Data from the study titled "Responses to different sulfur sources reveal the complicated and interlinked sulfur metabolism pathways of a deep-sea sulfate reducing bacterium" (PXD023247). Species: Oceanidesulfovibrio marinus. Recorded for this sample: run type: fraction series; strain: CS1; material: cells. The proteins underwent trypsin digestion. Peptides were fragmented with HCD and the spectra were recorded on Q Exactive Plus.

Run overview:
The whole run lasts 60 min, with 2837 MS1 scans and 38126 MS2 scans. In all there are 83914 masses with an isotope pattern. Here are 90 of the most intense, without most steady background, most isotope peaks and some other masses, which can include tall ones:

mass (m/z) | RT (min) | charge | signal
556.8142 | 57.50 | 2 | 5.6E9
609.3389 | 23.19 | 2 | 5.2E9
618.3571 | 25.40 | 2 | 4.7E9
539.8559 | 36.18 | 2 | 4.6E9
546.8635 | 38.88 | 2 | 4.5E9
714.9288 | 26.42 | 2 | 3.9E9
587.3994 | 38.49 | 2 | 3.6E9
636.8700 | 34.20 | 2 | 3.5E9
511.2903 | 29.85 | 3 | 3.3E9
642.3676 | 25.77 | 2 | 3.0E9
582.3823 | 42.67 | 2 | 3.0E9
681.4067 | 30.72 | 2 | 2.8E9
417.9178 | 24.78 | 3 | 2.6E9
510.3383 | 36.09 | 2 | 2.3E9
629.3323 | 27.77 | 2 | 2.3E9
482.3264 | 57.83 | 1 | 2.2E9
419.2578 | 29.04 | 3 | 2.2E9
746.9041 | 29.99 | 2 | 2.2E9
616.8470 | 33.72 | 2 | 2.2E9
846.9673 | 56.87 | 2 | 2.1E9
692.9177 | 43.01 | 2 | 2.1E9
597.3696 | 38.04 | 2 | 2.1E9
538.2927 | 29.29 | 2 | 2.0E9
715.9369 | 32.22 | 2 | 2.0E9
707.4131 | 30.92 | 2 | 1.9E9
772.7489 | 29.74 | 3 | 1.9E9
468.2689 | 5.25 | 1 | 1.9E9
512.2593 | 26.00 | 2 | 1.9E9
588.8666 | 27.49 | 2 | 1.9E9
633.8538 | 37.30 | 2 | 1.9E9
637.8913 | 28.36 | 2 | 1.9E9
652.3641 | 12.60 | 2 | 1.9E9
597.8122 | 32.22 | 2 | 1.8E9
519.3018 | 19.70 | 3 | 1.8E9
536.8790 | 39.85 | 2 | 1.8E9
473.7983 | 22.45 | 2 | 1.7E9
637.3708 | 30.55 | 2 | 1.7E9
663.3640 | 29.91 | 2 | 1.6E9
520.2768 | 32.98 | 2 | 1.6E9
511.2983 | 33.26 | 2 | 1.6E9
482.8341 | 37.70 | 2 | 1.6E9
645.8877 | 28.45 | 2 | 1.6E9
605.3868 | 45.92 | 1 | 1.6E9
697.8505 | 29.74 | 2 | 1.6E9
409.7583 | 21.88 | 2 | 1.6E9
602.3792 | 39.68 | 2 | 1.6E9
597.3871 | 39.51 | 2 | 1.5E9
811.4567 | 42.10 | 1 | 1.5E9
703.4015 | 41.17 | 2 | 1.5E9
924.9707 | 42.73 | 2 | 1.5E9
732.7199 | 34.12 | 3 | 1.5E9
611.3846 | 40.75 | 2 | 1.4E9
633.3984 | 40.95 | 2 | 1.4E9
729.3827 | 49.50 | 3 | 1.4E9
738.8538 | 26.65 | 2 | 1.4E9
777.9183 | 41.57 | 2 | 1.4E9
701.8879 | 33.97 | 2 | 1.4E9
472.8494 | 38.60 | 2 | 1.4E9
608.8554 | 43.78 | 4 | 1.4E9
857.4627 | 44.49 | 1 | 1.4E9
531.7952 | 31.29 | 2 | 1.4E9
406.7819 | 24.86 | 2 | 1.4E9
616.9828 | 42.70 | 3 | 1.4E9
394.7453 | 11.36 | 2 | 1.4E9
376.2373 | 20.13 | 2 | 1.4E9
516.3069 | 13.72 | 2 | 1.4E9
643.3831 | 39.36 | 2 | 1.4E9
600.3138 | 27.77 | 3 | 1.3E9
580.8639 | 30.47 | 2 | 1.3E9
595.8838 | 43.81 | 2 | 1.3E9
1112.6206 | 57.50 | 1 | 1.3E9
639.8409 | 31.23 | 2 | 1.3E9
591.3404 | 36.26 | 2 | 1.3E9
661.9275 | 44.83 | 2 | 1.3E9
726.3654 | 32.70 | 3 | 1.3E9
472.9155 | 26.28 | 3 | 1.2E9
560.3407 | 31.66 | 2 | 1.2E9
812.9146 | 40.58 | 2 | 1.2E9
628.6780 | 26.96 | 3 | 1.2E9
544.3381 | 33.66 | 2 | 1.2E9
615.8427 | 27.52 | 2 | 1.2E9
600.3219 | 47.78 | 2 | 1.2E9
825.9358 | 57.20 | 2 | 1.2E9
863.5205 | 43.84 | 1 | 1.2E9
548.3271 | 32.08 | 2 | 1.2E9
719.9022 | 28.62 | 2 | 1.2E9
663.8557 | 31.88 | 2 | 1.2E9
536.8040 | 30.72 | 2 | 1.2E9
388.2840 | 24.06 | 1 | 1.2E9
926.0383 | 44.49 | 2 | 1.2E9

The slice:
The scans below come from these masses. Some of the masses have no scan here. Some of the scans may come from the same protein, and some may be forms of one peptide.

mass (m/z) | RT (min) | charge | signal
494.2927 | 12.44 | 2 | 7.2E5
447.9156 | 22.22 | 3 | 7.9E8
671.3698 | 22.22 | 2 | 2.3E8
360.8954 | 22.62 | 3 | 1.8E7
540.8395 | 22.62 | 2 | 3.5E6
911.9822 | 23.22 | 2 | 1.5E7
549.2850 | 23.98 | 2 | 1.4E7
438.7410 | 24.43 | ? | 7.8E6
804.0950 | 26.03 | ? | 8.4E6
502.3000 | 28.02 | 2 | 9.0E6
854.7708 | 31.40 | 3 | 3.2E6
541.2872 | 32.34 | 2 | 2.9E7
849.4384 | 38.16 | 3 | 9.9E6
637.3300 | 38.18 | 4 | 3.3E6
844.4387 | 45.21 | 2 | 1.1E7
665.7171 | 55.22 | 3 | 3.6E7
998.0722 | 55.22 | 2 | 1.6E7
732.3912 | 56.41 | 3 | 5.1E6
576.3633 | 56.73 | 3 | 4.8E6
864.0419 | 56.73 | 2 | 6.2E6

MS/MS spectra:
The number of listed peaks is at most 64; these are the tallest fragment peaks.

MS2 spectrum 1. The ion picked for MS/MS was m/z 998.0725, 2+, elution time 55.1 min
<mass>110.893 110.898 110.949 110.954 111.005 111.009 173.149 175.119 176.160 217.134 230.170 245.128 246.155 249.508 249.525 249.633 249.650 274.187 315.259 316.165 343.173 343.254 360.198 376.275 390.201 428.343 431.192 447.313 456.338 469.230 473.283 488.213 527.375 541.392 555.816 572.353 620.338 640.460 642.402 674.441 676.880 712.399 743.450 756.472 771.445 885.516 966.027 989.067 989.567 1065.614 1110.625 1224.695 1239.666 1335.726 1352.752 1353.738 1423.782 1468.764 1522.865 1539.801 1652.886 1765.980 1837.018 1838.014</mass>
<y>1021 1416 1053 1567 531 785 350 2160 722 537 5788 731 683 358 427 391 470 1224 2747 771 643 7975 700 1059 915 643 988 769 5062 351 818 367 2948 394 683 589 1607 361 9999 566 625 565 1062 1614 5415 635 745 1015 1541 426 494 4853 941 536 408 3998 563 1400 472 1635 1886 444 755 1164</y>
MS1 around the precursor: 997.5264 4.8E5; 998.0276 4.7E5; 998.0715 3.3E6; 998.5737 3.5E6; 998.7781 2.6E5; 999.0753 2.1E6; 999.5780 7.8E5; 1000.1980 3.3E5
Candidate: [TMT6plex]-LLADEPEIELAVINAR, probability 99%
Source protein: Glyceraldehyde-3-phosphate dehydrogenase (gap, A0A6P1ZHM0)
Identified fragments: y(1) = 175.119; y(2) = 246.155; y(3) = 360.198; y(4) = 473.283; y(5) = 572.353; y(7) = 756.472; y(8) = 885.516; y(11) = 1224.695; y(12) = 1353.738; y(13) = 1468.764; y(14) = 1539.801; y(15) = 1652.886; b(1) = 343.254; b(2) = 456.338; b(3) = 527.375; b(4) = 642.402; b(5) = 771.445; b(8) = 1110.625; b(9) = 1239.666; b(10) = 1352.752; b(11) = 1423.782; b(12) = 1522.865; y(3)-17 = 343.173; y(10)-17(2+) = 555.816; y(12)-18 = 1335.726; a(1) = 315.259; a(2) = 428.343; a(5) = 743.450; p-18(2+) = 989.067; internal-EPEI = 469.230; cleaved tag = 230.170; p-18(2+) 13C = 989.567

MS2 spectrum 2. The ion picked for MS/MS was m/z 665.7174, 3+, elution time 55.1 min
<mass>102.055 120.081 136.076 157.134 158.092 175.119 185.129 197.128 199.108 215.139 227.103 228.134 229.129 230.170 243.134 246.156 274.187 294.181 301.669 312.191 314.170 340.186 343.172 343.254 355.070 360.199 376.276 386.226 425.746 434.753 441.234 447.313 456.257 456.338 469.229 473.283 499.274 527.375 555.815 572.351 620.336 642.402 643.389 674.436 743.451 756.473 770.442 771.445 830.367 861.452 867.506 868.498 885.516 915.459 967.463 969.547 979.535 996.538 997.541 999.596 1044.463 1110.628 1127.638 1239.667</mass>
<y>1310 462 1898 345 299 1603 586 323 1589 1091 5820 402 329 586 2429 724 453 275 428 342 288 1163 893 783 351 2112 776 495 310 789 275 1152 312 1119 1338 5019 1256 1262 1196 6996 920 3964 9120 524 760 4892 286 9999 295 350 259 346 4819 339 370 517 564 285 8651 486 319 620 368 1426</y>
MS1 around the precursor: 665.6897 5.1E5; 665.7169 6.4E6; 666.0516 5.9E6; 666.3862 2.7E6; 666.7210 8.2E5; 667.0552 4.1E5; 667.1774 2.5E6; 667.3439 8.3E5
The same neutral mass as scan 1, in a different charge state and at about the same time. Shared peaks include that scan's b(9), y(1), y(2), y(3), y(4), y(5), y(7) and y(8).
Candidate: [TMT6plex]-LLADEPEIELAVINAR, probability 99%
Source protein: Glyceraldehyde-3-phosphate dehydrogenase (gap, A0A6P1ZHM0)
Identified fragments: y(1) = 175.119; y(2) = 246.156; y(3) = 360.199; y(4) = 473.283; y(5) = 572.351; y(6) = 643.389; y(7) = 756.473; y(8) = 885.516; y(10) = 1127.638; b(1) = 343.254; b(2) = 456.338; b(3) = 527.375; b(4) = 642.402; b(5) = 771.445; b(6) = 868.498; b(7) = 997.541; b(8) = 1110.628; b(9) = 1239.667; y(1)-17 = 158.092; y(2)-17 = 229.129; y(3)-17 = 343.172; y(4)-17 = 456.257; y(8)-18 = 867.506; y(8)-17(2+) = 434.753; y(10)-17(2+) = 555.815; b(7)-18 = 979.535; a(5) = 743.451; a(7) = 969.547; internal-LA-28 = 157.134; internal-LA = 185.129; internal-EP-28 = 199.108; internal-EI-28 = 215.139; internal-EP = 227.103; internal-IN = 228.134; internal-EI = 243.134; internal-ELA = 314.170; internal-PEI = 340.186; internal-EPEI = 469.229; Imm-E = 102.055; cleaved tag = 230.170

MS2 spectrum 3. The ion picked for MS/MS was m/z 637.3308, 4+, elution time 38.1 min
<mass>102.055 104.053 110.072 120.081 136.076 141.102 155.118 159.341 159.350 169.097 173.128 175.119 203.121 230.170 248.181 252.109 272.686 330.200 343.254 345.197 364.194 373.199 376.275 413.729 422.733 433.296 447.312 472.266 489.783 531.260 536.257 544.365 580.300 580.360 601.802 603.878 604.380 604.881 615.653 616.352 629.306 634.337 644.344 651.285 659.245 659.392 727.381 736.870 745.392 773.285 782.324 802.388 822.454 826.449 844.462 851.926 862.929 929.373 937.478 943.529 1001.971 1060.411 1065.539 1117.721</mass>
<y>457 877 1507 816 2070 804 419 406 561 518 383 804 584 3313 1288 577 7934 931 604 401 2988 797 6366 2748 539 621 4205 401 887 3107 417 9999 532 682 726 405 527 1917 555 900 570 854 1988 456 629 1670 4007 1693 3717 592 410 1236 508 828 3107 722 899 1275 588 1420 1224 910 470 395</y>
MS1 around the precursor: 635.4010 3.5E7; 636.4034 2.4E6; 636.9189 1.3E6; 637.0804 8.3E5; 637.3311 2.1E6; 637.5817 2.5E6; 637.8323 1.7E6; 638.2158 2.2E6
Candidate: [TMT6plex]-DADITVVMGVNHQDYDPAK[TMT6plex], probability 99%
Source protein: Glyceraldehyde-3-phosphate dehydrogenase (gap, A0A6P1ZHM0)
Identified fragments: y(1) = 376.275; y(2) = 447.312; y(3) = 544.365; y(3)(2+) = 272.686; y(4) = 659.392; y(4)(2+) = 330.200; y(5) = 822.454; y(6) = 937.478; y(7) = 1065.539; y(8)(2+) = 601.802; y(11)(2+) = 736.870; y(12)(2+) = 802.388; y(13)(2+) = 851.926; b(1) = 345.197; b(3) = 531.260; b(4) = 644.344; b(5) = 745.392; b(6) = 844.462; b(7) = 943.529; b(14)(2+) = 862.929; b(16)(2+) = 1001.971; b(5)-18 = 727.381; b(6)-18 = 826.449; a(4) = 616.352; internal-PA-28 = 141.102; internal-PA = 169.097; internal-NH = 252.109; Imm-M = 104.053; Imm-H = 110.072; Imm-Y = 136.076; cleaved tag = 230.170

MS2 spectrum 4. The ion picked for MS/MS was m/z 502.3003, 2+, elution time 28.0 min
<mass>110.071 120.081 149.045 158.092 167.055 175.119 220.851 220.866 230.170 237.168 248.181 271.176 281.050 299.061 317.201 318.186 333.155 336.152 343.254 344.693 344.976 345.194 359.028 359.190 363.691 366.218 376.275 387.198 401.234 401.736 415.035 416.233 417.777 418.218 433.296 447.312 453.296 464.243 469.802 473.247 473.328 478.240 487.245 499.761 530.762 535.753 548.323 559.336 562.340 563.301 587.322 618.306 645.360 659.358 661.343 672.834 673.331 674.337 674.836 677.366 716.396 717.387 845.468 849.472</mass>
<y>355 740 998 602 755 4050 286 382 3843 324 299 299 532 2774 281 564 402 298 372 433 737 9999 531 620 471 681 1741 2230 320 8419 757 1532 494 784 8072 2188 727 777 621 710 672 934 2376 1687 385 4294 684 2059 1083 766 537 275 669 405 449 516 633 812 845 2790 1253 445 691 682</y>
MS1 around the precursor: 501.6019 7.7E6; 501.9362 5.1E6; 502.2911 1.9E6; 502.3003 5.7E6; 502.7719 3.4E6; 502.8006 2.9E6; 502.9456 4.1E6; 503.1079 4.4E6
Candidate: [TMT6plex]-LNGMAIR, probability 45%; another sequence or form, probability 55%
Source protein: Glyceraldehyde-3-phosphate dehydrogenase (gap, A0A6P1ZHM0), if the peptide is right
Identified fragments: y(1) = 175.119; y(6) = 661.343; b(1) = 343.254; b(4) = 645.360; b(5) = 716.396; y(1)-17 = 158.092; y(2)-17 = 271.176; cleaved tag = 230.170

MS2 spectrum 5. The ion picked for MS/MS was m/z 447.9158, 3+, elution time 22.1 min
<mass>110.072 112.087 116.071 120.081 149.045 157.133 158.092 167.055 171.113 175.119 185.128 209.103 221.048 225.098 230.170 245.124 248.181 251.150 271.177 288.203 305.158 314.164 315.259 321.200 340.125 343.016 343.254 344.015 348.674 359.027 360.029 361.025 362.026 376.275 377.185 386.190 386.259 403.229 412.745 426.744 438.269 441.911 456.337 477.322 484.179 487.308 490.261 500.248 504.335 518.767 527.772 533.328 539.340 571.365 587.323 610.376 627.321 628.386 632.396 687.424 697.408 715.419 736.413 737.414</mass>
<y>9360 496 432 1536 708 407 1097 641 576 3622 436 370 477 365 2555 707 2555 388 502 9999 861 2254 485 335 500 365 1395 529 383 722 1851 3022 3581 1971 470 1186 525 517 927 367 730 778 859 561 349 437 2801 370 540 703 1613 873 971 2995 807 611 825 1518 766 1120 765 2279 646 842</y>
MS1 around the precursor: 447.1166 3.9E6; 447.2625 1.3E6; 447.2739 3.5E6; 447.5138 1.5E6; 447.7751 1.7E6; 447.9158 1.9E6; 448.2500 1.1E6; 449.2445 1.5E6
Candidate: [TMT6plex]-ILDGSHSDLR, probability 99%
Source protein: Glyceraldehyde-3-phosphate dehydrogenase (gap, A0A6P1ZHM0)
Identified fragments: y(1) = 175.119; y(2) = 288.203; y(3) = 403.229; y(4) = 490.261; y(5) = 627.321; y(5)(2+) = 314.164; y(7)(2+) = 386.190; y(9)(2+) = 500.248; b(1) = 343.254; b(2) = 456.337; b(3) = 571.365; b(4) = 628.386; b(5) = 715.419; b(6)(2+) = 426.744; b(8)(2+) = 527.772; y(1)-17 = 158.092; y(2)-17 = 271.177; y(5)-18(2+) = 305.158; y(6)-18(2+) = 348.674; y(7)-18(2+) = 377.185; b(4)-18 = 610.376; b(5)-18 = 697.408; b(8)-18(2+) = 518.767; a(1) = 315.259; a(5) = 687.424; p-18(3+) = 441.911; internal-SH = 225.098; internal-HSD = 340.125; Imm-H = 110.072; Imm-R-17 = 112.087; cleaved tag = 230.170

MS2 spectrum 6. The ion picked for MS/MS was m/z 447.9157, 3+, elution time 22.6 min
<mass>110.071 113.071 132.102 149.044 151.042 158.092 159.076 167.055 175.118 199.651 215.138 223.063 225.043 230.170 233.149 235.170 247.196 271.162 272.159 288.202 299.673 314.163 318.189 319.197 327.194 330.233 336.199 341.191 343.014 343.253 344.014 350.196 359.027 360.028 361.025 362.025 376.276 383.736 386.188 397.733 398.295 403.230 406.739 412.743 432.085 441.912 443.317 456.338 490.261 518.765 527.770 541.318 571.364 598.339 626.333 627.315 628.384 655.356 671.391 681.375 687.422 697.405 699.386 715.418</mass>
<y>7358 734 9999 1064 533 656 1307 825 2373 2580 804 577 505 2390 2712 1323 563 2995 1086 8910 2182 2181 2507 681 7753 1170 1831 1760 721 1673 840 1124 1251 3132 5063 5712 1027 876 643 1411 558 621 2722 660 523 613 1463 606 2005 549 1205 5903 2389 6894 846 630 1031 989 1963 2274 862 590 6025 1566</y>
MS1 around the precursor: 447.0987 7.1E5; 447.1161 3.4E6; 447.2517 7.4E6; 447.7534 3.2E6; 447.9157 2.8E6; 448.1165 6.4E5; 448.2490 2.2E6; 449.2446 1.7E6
The same precursor as scan 5. The peaks in common include scan 5's b(8)(2+), y(1), y(2), y(3), y(4), y(5), y(5)(2+) and y(7)(2+).
Candidate: [TMT6plex]-ILDGSHSDLR, probability 99%
Source protein: Glyceraldehyde-3-phosphate dehydrogenase (gap, A0A6P1ZHM0)
Identified fragments: y(1) = 175.118; y(2) = 288.202; y(3) = 403.230; y(4) = 490.261; y(5) = 627.315; y(5)(2+) = 314.163; y(7)(2+) = 386.188; b(1) = 343.253; b(2) = 456.338; b(3) = 571.364; b(4) = 628.384; b(5) = 715.418; b(8)(2+) = 527.770; y(1)-17 = 158.092; b(5)-18 = 697.405; b(8)-18(2+) = 518.765; a(5) = 687.422; p-18(3+) = 441.912; Imm-H = 110.071; cleaved tag = 230.170

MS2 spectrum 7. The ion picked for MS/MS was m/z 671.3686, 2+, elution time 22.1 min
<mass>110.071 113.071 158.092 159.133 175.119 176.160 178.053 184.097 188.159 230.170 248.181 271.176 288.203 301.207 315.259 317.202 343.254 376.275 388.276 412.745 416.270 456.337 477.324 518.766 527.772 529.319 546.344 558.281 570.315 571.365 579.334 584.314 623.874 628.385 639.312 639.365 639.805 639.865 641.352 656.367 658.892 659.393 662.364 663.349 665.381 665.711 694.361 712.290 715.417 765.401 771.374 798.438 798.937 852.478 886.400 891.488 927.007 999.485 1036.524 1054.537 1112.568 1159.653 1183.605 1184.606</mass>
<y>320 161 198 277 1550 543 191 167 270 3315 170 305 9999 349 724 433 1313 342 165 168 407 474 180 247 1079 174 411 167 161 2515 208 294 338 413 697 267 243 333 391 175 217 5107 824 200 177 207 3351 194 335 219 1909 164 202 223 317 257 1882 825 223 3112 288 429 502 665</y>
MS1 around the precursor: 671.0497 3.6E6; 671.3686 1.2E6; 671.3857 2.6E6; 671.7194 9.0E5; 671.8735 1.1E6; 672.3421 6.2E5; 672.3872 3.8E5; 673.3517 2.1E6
The same neutral mass as scan 6, in a different charge state. Recurring here: that scan's b(1), b(2), b(3), b(4), b(5), b(8)(2+), y(1) and y(2).
Candidate: [TMT6plex]-ILDGSHSDLR, probability 99%
Source protein: Glyceraldehyde-3-phosphate dehydrogenase (gap, A0A6P1ZHM0)
Identified fragments: y(1) = 175.119; y(2) = 288.203; y(7) = 771.374; y(8) = 886.400; y(9) = 999.485; b(1) = 343.254; b(2) = 456.337; b(3) = 571.365; b(4) = 628.385; b(5) = 715.417; b(6) = 852.478; b(8) = 1054.537; b(8)(2+) = 527.772; b(9)(2+) = 584.314; y(1)-17 = 158.092; y(2)-17 = 271.176; b(8)-18 = 1036.524; b(8)-18(2+) = 518.766; a(1) = 315.259; p-18(2+) = 662.364; Imm-H = 110.071; cleaved tag = 230.170

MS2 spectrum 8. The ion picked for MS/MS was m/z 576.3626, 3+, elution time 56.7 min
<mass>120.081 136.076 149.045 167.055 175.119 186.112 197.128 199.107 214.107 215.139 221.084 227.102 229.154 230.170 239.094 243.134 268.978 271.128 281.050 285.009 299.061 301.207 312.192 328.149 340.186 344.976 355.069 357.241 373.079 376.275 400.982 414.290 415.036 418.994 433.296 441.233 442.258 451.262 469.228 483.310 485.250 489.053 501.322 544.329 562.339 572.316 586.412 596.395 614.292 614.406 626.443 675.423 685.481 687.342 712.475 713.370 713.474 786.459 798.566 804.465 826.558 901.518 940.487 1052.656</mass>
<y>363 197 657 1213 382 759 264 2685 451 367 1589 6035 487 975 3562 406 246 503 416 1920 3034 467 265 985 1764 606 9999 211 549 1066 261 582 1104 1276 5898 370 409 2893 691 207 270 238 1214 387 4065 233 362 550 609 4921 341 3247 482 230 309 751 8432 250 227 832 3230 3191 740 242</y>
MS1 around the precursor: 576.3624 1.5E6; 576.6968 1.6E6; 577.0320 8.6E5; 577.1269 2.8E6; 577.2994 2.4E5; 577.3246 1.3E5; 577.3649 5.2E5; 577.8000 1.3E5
Candidate: [TMT6plex]-ALSLVIPELEGK[TMT6plex], probability 99%
Source protein: Glyceraldehyde-3-phosphate dehydrogenase (gap, A0A6P1ZHM0)
Identified fragments: y(1) = 376.275; y(2) = 433.296; y(3) = 562.339; y(4) = 675.423; y(5) = 804.465; y(6) = 901.518; y(6)(2+) = 451.262; b(1) = 301.207; b(2) = 414.290; b(3) = 501.322; b(4) = 614.406; b(5) = 713.474; b(6) = 826.558; b(8) = 1052.656; y(3)-18 = 544.329; y(5)-18 = 786.459; y(6)-18(2+) = 442.258; b(3)-18 = 483.310; b(4)-18 = 596.395; a(4) = 586.412; a(5) = 685.481; a(6) = 798.566; internal-PE-28 = 199.107; internal-EL-28 = 215.139; internal-PE = 227.102; internal-EL = 243.134; internal-IPE = 340.186; internal-PELE = 469.228; cleaved tag = 230.170

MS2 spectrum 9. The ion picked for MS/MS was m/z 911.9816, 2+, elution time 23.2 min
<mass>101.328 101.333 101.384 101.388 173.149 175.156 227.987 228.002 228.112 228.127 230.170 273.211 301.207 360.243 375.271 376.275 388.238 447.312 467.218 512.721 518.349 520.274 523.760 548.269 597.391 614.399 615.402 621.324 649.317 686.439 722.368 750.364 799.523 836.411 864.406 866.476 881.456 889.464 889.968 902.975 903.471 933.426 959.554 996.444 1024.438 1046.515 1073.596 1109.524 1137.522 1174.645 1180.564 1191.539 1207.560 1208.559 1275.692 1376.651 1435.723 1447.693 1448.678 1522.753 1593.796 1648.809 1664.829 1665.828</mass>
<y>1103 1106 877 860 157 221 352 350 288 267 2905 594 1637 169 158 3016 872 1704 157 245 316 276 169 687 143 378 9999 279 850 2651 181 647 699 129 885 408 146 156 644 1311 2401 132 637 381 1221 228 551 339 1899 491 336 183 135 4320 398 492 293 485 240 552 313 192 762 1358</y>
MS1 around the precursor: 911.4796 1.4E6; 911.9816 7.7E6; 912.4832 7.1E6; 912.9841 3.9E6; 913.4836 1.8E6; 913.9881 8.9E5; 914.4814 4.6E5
Candidate: [TMT6plex]-ASC[Carbamidomethyl]TTNC[Carbamidomethyl]LAPAAK[TMT6plex], probability 99%
Source protein: Glyceraldehyde-3-phosphate dehydrogenase (gap, A0A6P1ZHM0)
Identified fragments: y(1) = 376.275; y(2) = 447.312; y(3) = 518.349; y(4) = 615.402; y(5) = 686.439; y(6) = 799.523; y(7) = 959.554; y(8) = 1073.596; y(9) = 1174.645; y(10) = 1275.692; y(11) = 1435.723; y(12) = 1522.753; b(1) = 301.207; b(2) = 388.238; b(3) = 548.269; b(4) = 649.317; b(5) = 750.364; b(6) = 864.406; b(7) = 1024.438; b(8) = 1137.522; b(9) = 1208.559; b(11) = 1376.651; b(12) = 1447.693; y(4)-18 = 597.391; b(9)-17 = 1191.539; a(1) = 273.211; a(2) = 360.243; a(3) = 520.274; a(4) = 621.324; a(5) = 722.368; a(6) = 836.411; a(7) = 996.444; a(8) = 1109.524; a(9) = 1180.564; p-18(2+) = 902.975; p-17(2+) = 903.471; cleaved tag = 230.170

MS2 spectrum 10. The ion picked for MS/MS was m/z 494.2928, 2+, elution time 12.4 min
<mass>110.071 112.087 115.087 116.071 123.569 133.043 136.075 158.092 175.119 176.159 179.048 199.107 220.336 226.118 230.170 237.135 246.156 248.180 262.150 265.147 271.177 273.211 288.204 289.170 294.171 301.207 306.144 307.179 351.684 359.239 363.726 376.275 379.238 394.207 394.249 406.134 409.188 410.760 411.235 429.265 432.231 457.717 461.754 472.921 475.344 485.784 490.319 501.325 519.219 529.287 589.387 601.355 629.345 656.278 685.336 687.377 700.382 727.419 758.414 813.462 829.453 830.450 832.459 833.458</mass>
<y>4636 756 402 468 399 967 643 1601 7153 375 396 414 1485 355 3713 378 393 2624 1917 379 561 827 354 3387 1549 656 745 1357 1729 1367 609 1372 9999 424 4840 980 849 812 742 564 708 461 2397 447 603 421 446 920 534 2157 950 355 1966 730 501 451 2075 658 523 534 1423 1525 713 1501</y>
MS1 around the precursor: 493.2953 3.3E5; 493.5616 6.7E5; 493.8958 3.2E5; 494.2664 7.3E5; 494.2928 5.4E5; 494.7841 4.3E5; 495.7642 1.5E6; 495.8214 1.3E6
Candidate: [TMT6plex]-AQAEALR, probability 98%
Source protein: Phenylacetate--CoA ligase family protein (E8L03_11910, A0ABX6NH95)
Identified fragments: y(1) = 175.119; y(2) = 288.204; y(3) = 359.239; y(6) = 687.377; b(1) = 301.207; b(2) = 429.265; b(4) = 629.345; b(5) = 700.382; b(6) = 813.462; y(1)-17 = 158.092; y(2)-17 = 271.177; a(1) = 273.211; Imm-R-17 = 112.087; cleaved tag = 230.170

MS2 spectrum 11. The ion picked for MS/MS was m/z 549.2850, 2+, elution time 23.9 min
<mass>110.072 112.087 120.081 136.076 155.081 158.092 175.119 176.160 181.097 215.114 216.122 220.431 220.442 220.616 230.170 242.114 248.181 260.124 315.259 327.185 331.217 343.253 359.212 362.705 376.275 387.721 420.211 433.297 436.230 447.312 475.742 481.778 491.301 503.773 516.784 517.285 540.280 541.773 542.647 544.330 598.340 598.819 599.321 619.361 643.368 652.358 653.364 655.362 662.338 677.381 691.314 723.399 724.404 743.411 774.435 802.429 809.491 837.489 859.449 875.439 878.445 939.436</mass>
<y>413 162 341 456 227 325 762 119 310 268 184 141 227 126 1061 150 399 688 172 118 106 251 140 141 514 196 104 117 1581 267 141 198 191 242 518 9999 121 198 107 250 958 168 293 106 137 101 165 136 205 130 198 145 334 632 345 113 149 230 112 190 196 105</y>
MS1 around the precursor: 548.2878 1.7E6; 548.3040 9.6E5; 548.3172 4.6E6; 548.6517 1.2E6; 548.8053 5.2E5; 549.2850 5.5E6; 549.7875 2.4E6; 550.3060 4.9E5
Candidate: [TMT6plex]-LGM[Oxidation]N[Deamidated]GFGR, probability 35%; another sequence or form, probability 65%
Source protein: Glyceraldehyde-3-phosphate dehydrogenase (gap, A0A6P1ZHM0), if the peptide is right
Identified fragments: y(1) = 175.119; y(4) = 436.230; b(1) = 343.253; b(4) = 662.338; y(1)-17 = 158.092; y(2)-17 = 215.114; y(7)-64 = 691.314; b(4)-64 = 598.340; b(5)-64 = 655.362; b(6)-64 = 802.429; b(7)-64 = 859.449; a(1) = 315.259; p-64(2+) = 517.285; p-18(2+) = 540.280; Imm-R-17 = 112.087; Imm-F = 120.081; cleaved tag = 230.170

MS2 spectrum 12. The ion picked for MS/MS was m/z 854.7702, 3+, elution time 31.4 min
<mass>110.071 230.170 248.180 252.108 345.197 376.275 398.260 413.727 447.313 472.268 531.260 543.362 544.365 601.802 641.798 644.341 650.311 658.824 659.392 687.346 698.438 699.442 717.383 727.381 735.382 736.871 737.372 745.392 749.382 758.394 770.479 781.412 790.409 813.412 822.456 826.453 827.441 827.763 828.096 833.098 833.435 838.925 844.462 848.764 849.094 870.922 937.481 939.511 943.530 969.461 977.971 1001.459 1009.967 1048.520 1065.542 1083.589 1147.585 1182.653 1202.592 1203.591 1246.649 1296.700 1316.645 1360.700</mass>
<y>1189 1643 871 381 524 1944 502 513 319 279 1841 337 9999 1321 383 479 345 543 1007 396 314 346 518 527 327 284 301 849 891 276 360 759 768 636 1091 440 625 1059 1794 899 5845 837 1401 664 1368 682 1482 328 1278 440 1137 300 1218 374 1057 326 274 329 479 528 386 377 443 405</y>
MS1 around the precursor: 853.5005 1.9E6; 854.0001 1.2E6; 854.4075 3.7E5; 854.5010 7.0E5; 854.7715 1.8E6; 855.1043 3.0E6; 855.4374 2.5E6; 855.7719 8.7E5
Against scan 3, this peptide measures about 15.99 Da heavier. Recurring here: scan 3's y(2), y(3), y(4), y(5), y(6), y(7), y(8)(2+) and y(11)(2+). Moved by the same mass, divided by the ion's charge: that scan's b(14)(2+) to 870.922, b(16)(2+) to 1009.967.
Candidate: [TMT6plex]-DADITVVM[Oxidation]GVNHQDYDPAK[TMT6plex], probability 99%
Source protein: Glyceraldehyde-3-phosphate dehydrogenase (gap, A0A6P1ZHM0)
Identified fragments: y(1) = 376.275; y(2) = 447.313; y(3) = 544.365; y(4) = 659.392; y(5) = 822.456; y(6) = 937.481; y(7) = 1065.542; y(8) = 1202.592; y(8)(2+) = 601.802; y(9) = 1316.645; y(9)(2+) = 658.824; y(11)(2+) = 736.871; b(1) = 345.197; b(3) = 531.260; b(4) = 644.341; b(5) = 745.392; b(6) = 844.462; b(7) = 943.530; b(9) = 1147.585; b(10) = 1246.649; b(11) = 1360.700; b(12)(2+) = 749.382; b(13)(2+) = 813.412; b(14)(2+) = 870.922; b(16)(2+) = 1009.967; y(7)-17 = 1048.520; y(9)-17(2+) = 650.311; b(5)-18 = 727.381; b(6)-18 = 826.453; b(9)-64 = 1083.589; b(10)-64 = 1182.653; b(11)-64 = 1296.700; b(16)-17(2+) = 1001.459; p-64(3+) = 833.435; p-18(3+) = 848.764; p-17(3+) = 849.094; internal-NH = 252.108; Imm-H = 110.071; cleaved tag = 230.170; y(11)(2+) 13C = 737.372; y(8) 13C = 1203.591

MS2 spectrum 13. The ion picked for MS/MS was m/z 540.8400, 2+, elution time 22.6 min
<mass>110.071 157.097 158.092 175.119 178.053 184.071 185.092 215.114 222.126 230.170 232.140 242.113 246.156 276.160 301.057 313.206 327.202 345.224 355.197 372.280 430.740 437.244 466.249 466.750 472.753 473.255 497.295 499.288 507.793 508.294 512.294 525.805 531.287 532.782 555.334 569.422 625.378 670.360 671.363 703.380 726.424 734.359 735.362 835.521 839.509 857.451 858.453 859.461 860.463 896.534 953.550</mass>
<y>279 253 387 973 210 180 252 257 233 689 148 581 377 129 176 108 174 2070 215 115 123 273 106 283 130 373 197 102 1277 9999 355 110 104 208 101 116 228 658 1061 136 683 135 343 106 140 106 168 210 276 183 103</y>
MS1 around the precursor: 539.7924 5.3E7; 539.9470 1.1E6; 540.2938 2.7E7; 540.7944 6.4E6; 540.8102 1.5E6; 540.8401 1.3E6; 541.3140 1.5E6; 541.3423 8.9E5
Candidate: [TMT6plex]-ILLHEAR, probability 90%
Source protein: Phenylacetate--CoA ligase family protein (E8L03_11910, A0ABX6NH95)
Identified fragments: y(1) = 175.119; y(2) = 246.156; b(3) = 569.422; b(5) = 835.521; y(1)-17 = 158.092; Imm-H = 110.071; cleaved tag = 230.170

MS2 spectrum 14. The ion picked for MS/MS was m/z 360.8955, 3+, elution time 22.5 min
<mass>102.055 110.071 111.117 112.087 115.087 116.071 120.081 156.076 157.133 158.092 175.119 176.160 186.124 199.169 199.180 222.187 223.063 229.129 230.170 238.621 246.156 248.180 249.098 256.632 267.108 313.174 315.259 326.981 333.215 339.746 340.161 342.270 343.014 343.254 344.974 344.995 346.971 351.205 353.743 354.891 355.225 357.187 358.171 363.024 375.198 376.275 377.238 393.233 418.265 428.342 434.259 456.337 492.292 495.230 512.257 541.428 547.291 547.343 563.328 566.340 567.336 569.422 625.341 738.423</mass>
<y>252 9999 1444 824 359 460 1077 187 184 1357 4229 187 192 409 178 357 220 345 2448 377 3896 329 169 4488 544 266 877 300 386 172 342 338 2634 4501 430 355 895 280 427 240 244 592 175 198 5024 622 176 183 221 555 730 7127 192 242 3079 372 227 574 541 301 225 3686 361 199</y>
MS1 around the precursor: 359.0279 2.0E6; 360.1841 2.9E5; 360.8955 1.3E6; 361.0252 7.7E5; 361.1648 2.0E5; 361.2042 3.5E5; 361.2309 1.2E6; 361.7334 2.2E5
Same neutral mass as scan 13, in a different charge state and at about the same time. Recurring here: that scan's b(3), y(1) and y(2).
Candidate: [TMT6plex]-ILLHEAR, probability 99%
Source protein: Phenylacetate--CoA ligase family protein (E8L03_11910, A0ABX6NH95)
Identified fragments: y(1) = 175.119; y(2) = 246.156; y(3) = 375.198; y(4) = 512.257; y(4)(2+) = 256.632; y(5) = 625.341; y(5)(2+) = 313.174; y(6) = 738.423; b(1) = 343.254; b(2) = 456.337; b(3) = 569.422; b(4)(2+) = 353.743; b(5)(2+) = 418.265; y(1)-17 = 158.092; y(2)-17 = 229.129; y(3)-18 = 357.187; y(3)-17 = 358.171; y(4)-17 = 495.230; a(1) = 315.259; a(2) = 428.342; a(3) = 541.428; p-18(3+) = 354.891; internal-HE-18 = 249.098; internal-HE = 267.108; Imm-E = 102.055; Imm-H = 110.071; Imm-R-17 = 112.087; cleaved tag = 230.170; p-18(3+) 13C = 355.225

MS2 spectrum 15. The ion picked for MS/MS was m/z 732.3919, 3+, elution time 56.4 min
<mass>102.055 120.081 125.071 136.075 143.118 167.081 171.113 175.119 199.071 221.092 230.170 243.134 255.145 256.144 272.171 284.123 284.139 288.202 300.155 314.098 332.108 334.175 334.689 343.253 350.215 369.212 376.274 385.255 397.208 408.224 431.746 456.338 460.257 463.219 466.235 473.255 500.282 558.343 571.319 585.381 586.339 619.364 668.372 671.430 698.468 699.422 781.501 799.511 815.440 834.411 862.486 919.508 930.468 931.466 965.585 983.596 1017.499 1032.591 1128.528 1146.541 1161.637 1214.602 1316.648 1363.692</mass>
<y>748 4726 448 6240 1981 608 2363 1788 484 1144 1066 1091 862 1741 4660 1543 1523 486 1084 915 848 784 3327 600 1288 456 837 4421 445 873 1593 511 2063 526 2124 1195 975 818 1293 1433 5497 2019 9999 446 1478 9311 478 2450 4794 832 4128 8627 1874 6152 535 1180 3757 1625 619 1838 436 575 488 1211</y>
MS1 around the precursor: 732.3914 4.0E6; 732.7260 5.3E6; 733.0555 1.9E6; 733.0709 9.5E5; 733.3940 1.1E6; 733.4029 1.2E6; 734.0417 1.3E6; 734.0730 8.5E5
Candidate: not identified
Several fragments fit a peptide of similar m/z: [TMT6plex]-LIEITPSPWPGMTQELR (3+), giving y(1) = 175.119; y(2) = 288.202; b(2) = 456.338; b(3) = 585.381; b(4) = 698.468; b(5) = 799.511; y(7) = 834.411; y(8) = 931.466; b(7) = 983.596; y(10) = 1214.602

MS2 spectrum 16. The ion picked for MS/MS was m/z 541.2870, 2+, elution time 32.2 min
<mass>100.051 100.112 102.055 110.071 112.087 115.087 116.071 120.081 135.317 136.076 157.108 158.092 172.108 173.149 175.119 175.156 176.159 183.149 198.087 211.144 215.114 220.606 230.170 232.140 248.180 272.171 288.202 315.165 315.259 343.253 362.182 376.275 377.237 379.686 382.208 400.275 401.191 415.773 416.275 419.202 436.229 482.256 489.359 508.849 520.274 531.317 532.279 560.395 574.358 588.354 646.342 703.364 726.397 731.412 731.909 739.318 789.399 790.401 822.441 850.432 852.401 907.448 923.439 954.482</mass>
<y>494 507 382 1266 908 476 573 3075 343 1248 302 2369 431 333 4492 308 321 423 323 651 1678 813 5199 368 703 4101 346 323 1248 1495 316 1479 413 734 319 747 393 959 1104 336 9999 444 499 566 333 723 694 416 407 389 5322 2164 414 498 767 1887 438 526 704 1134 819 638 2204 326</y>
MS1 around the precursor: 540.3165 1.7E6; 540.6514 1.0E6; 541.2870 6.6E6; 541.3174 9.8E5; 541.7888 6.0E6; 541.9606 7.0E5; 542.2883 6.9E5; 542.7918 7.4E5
Candidate: [TMT6plex]-LGMN[Deamidated]GFGR, probability 99%
Source protein: Glyceraldehyde-3-phosphate dehydrogenase (gap, A0A6P1ZHM0)
Identified fragments: y(1) = 175.119; y(2) = 232.140; y(4) = 436.229; y(7) = 739.318; b(1) = 343.253; b(2) = 400.275; b(3) = 531.317; b(4) = 646.342; b(5) = 703.364; b(6) = 850.432; b(7) = 907.448; y(1)-18 = 157.108; y(1)-17 = 158.092; y(2)-17 = 215.114; y(3)-17 = 362.182; y(4)-17 = 419.202; a(1) = 315.259; a(6) = 822.441; p-18(2+) = 532.279; Imm-R-17 = 112.087; Imm-F = 120.081; cleaved tag = 230.170

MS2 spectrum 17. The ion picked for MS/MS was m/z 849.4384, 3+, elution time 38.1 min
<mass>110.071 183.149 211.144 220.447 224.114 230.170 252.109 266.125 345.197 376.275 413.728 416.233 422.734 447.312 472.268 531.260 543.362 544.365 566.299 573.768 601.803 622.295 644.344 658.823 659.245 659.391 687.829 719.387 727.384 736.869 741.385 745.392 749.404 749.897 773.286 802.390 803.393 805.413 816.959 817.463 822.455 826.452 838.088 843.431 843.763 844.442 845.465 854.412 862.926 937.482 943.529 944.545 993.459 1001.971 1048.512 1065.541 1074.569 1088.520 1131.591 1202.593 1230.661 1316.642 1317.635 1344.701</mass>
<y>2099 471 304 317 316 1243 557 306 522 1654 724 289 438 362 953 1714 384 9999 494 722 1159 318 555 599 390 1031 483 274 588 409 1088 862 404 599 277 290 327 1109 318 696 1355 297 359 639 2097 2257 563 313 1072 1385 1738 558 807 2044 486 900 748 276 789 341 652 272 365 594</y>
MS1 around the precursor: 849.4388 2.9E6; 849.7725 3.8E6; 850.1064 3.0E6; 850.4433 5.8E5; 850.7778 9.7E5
Same neutral mass as scan 3, in a different charge state and at about the same time. The peaks in common include that scan's y(3), y(4), y(5), y(6), y(7), y(8)(2+), y(11)(2+) and y(12)(2+).
Candidate: [TMT6plex]-DADITVVMGVNHQDYDPAK[TMT6plex], probability 99%
Source protein: Glyceraldehyde-3-phosphate dehydrogenase (gap, A0A6P1ZHM0)
Identified fragments: y(1) = 376.275; y(2) = 447.312; y(3) = 544.365; y(4) = 659.391; y(5) = 822.455; y(6) = 937.482; y(7) = 1065.541; y(8) = 1202.593; y(8)(2+) = 601.803; y(9) = 1316.642; y(9)(2+) = 658.823; y(11)(2+) = 736.869; y(12)(2+) = 802.390; b(1) = 345.197; b(2) = 416.233; b(3) = 531.260; b(4) = 644.344; b(5) = 745.392; b(7) = 943.529; b(8) = 1074.569; b(9) = 1131.591; b(10) = 1230.661; b(11) = 1344.701; b(12)(2+) = 741.385; b(13)(2+) = 805.413; b(14)(2+) = 862.926; b(16)(2+) = 1001.971; y(7)-17 = 1048.512; b(5)-18 = 727.384; b(6)-18 = 826.452; b(14)-17(2+) = 854.412; b(16)-17(2+) = 993.459; p-18(3+) = 843.431; p-17(3+) = 843.763; internal-NH-28 = 224.114; internal-NH = 252.109; internal-HQ = 266.125; Imm-H = 110.071; cleaved tag = 230.170; y(9) 13C = 1317.635

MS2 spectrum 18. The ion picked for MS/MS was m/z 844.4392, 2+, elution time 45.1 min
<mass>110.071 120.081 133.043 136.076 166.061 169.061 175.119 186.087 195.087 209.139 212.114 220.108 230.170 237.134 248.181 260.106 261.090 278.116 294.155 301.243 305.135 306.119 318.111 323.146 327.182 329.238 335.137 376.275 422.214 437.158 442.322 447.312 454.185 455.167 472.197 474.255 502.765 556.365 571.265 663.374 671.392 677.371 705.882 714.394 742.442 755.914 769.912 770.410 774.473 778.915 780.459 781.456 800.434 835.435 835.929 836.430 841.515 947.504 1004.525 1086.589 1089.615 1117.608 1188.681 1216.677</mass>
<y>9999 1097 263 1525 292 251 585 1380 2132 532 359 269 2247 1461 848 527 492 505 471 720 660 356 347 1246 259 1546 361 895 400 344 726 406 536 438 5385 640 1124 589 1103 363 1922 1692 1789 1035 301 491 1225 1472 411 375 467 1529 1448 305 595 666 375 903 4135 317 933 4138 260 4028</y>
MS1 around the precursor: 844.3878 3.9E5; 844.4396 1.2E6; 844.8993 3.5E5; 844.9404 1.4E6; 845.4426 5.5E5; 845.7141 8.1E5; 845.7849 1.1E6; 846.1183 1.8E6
Candidate: [TMT6plex]-VLNDEFGIVHGQM, probability 99%
Source protein: Glyceraldehyde-3-phosphate dehydrogenase (gap, A0A6P1ZHM0)
Identified fragments: y(2) = 278.116; y(3) = 335.137; y(4) = 472.197; y(5) = 571.265; b(1) = 329.238; b(2) = 442.322; b(3) = 556.365; b(4) = 671.392; b(5) = 800.434; b(6) = 947.504; b(7) = 1004.525; b(8) = 1117.608; b(9) = 1216.677; b(10)(2+) = 677.371; b(11)(2+) = 705.882; b(12)(2+) = 769.912; y(2)-18 = 260.106; y(2)-17 = 261.090; y(3)-17 = 318.111; y(4)-18 = 454.185; y(4)-17 = 455.167; a(1) = 301.243; a(8) = 1089.615; a(9) = 1188.681; p-18(2+) = 835.435; p-17(2+) = 835.929; internal-GQ = 186.087; internal-HG = 195.087; internal-VH-28 = 209.139; internal-VH = 237.134; internal-VHG = 294.155; internal-HGQ = 323.146; internal-VHGQ = 422.214; Imm-H = 110.071; Imm-F = 120.081; cleaved tag = 230.170; b(12)(2+) 13C = 770.410; p-17(2+) 13C = 836.430

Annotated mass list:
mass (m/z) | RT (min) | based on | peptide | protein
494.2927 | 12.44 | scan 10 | [TMT6plex]-AQAEALR | Phenylacetate--CoA ligase family protein (A0ABX6NH95)
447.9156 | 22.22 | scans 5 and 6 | [TMT6plex]-ILDGSHSDLR | gap
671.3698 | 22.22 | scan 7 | [TMT6plex]-ILDGSHSDLR | gap
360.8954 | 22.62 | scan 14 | [TMT6plex]-ILLHEAR | Phenylacetate--CoA ligase family protein (A0ABX6NH95)
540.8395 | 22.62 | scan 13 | [TMT6plex]-ILLHEAR | Phenylacetate--CoA ligase family protein (A0ABX6NH95)
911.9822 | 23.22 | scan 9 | [TMT6plex]-ASC[Carbamidomethyl]TTNC[Carbamidomethyl]LAPAAK[TMT6plex] | gap
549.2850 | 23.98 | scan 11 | [TMT6plex]-LGM[Oxidation]N[Deamidated]GFGR (only a guess) | gap, if the peptide is right
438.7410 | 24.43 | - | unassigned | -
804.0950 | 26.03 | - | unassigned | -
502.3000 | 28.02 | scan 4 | [TMT6plex]-LNGMAIR (only a guess) | gap, if the peptide is right
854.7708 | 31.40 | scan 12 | [TMT6plex]-DADITVVM[Oxidation]GVNHQDYDPAK[TMT6plex] | gap
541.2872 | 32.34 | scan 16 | [TMT6plex]-LGMN[Deamidated]GFGR | gap
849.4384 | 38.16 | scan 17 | [TMT6plex]-DADITVVMGVNHQDYDPAK[TMT6plex] | gap
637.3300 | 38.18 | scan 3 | [TMT6plex]-DADITVVMGVNHQDYDPAK[TMT6plex] | gap
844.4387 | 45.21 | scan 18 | [TMT6plex]-VLNDEFGIVHGQM | gap
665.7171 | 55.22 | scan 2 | [TMT6plex]-LLADEPEIELAVINAR | gap
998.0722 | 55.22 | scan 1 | [TMT6plex]-LLADEPEIELAVINAR | gap
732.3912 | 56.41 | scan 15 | unassigned | -
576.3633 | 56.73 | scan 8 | [TMT6plex]-ALSLVIPELEGK[TMT6plex] | gap
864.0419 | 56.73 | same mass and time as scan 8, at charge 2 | [TMT6plex]-ALSLVIPELEGK[TMT6plex] | gap

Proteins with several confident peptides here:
- Scans 1, 2, 3, 5, 6, 7, 8, 9, 12, 16, 17 and 18: 7 peptides of Glyceraldehyde-3-phosphate dehydrogenase (gap, A0A6P1ZHM0). These scans cover residues 5-12, 20-35, 123-141, 148-173, 185-194 and 213-224 of its 332 residues. Scans 4 and 11 may belong here too.
- Scans 10, 13 and 14: 2 peptides of Phenylacetate--CoA ligase family protein (E8L03_11910, A0ABX6NH95). These scans cover residues 181-187 and 202-208 of its 447 residues.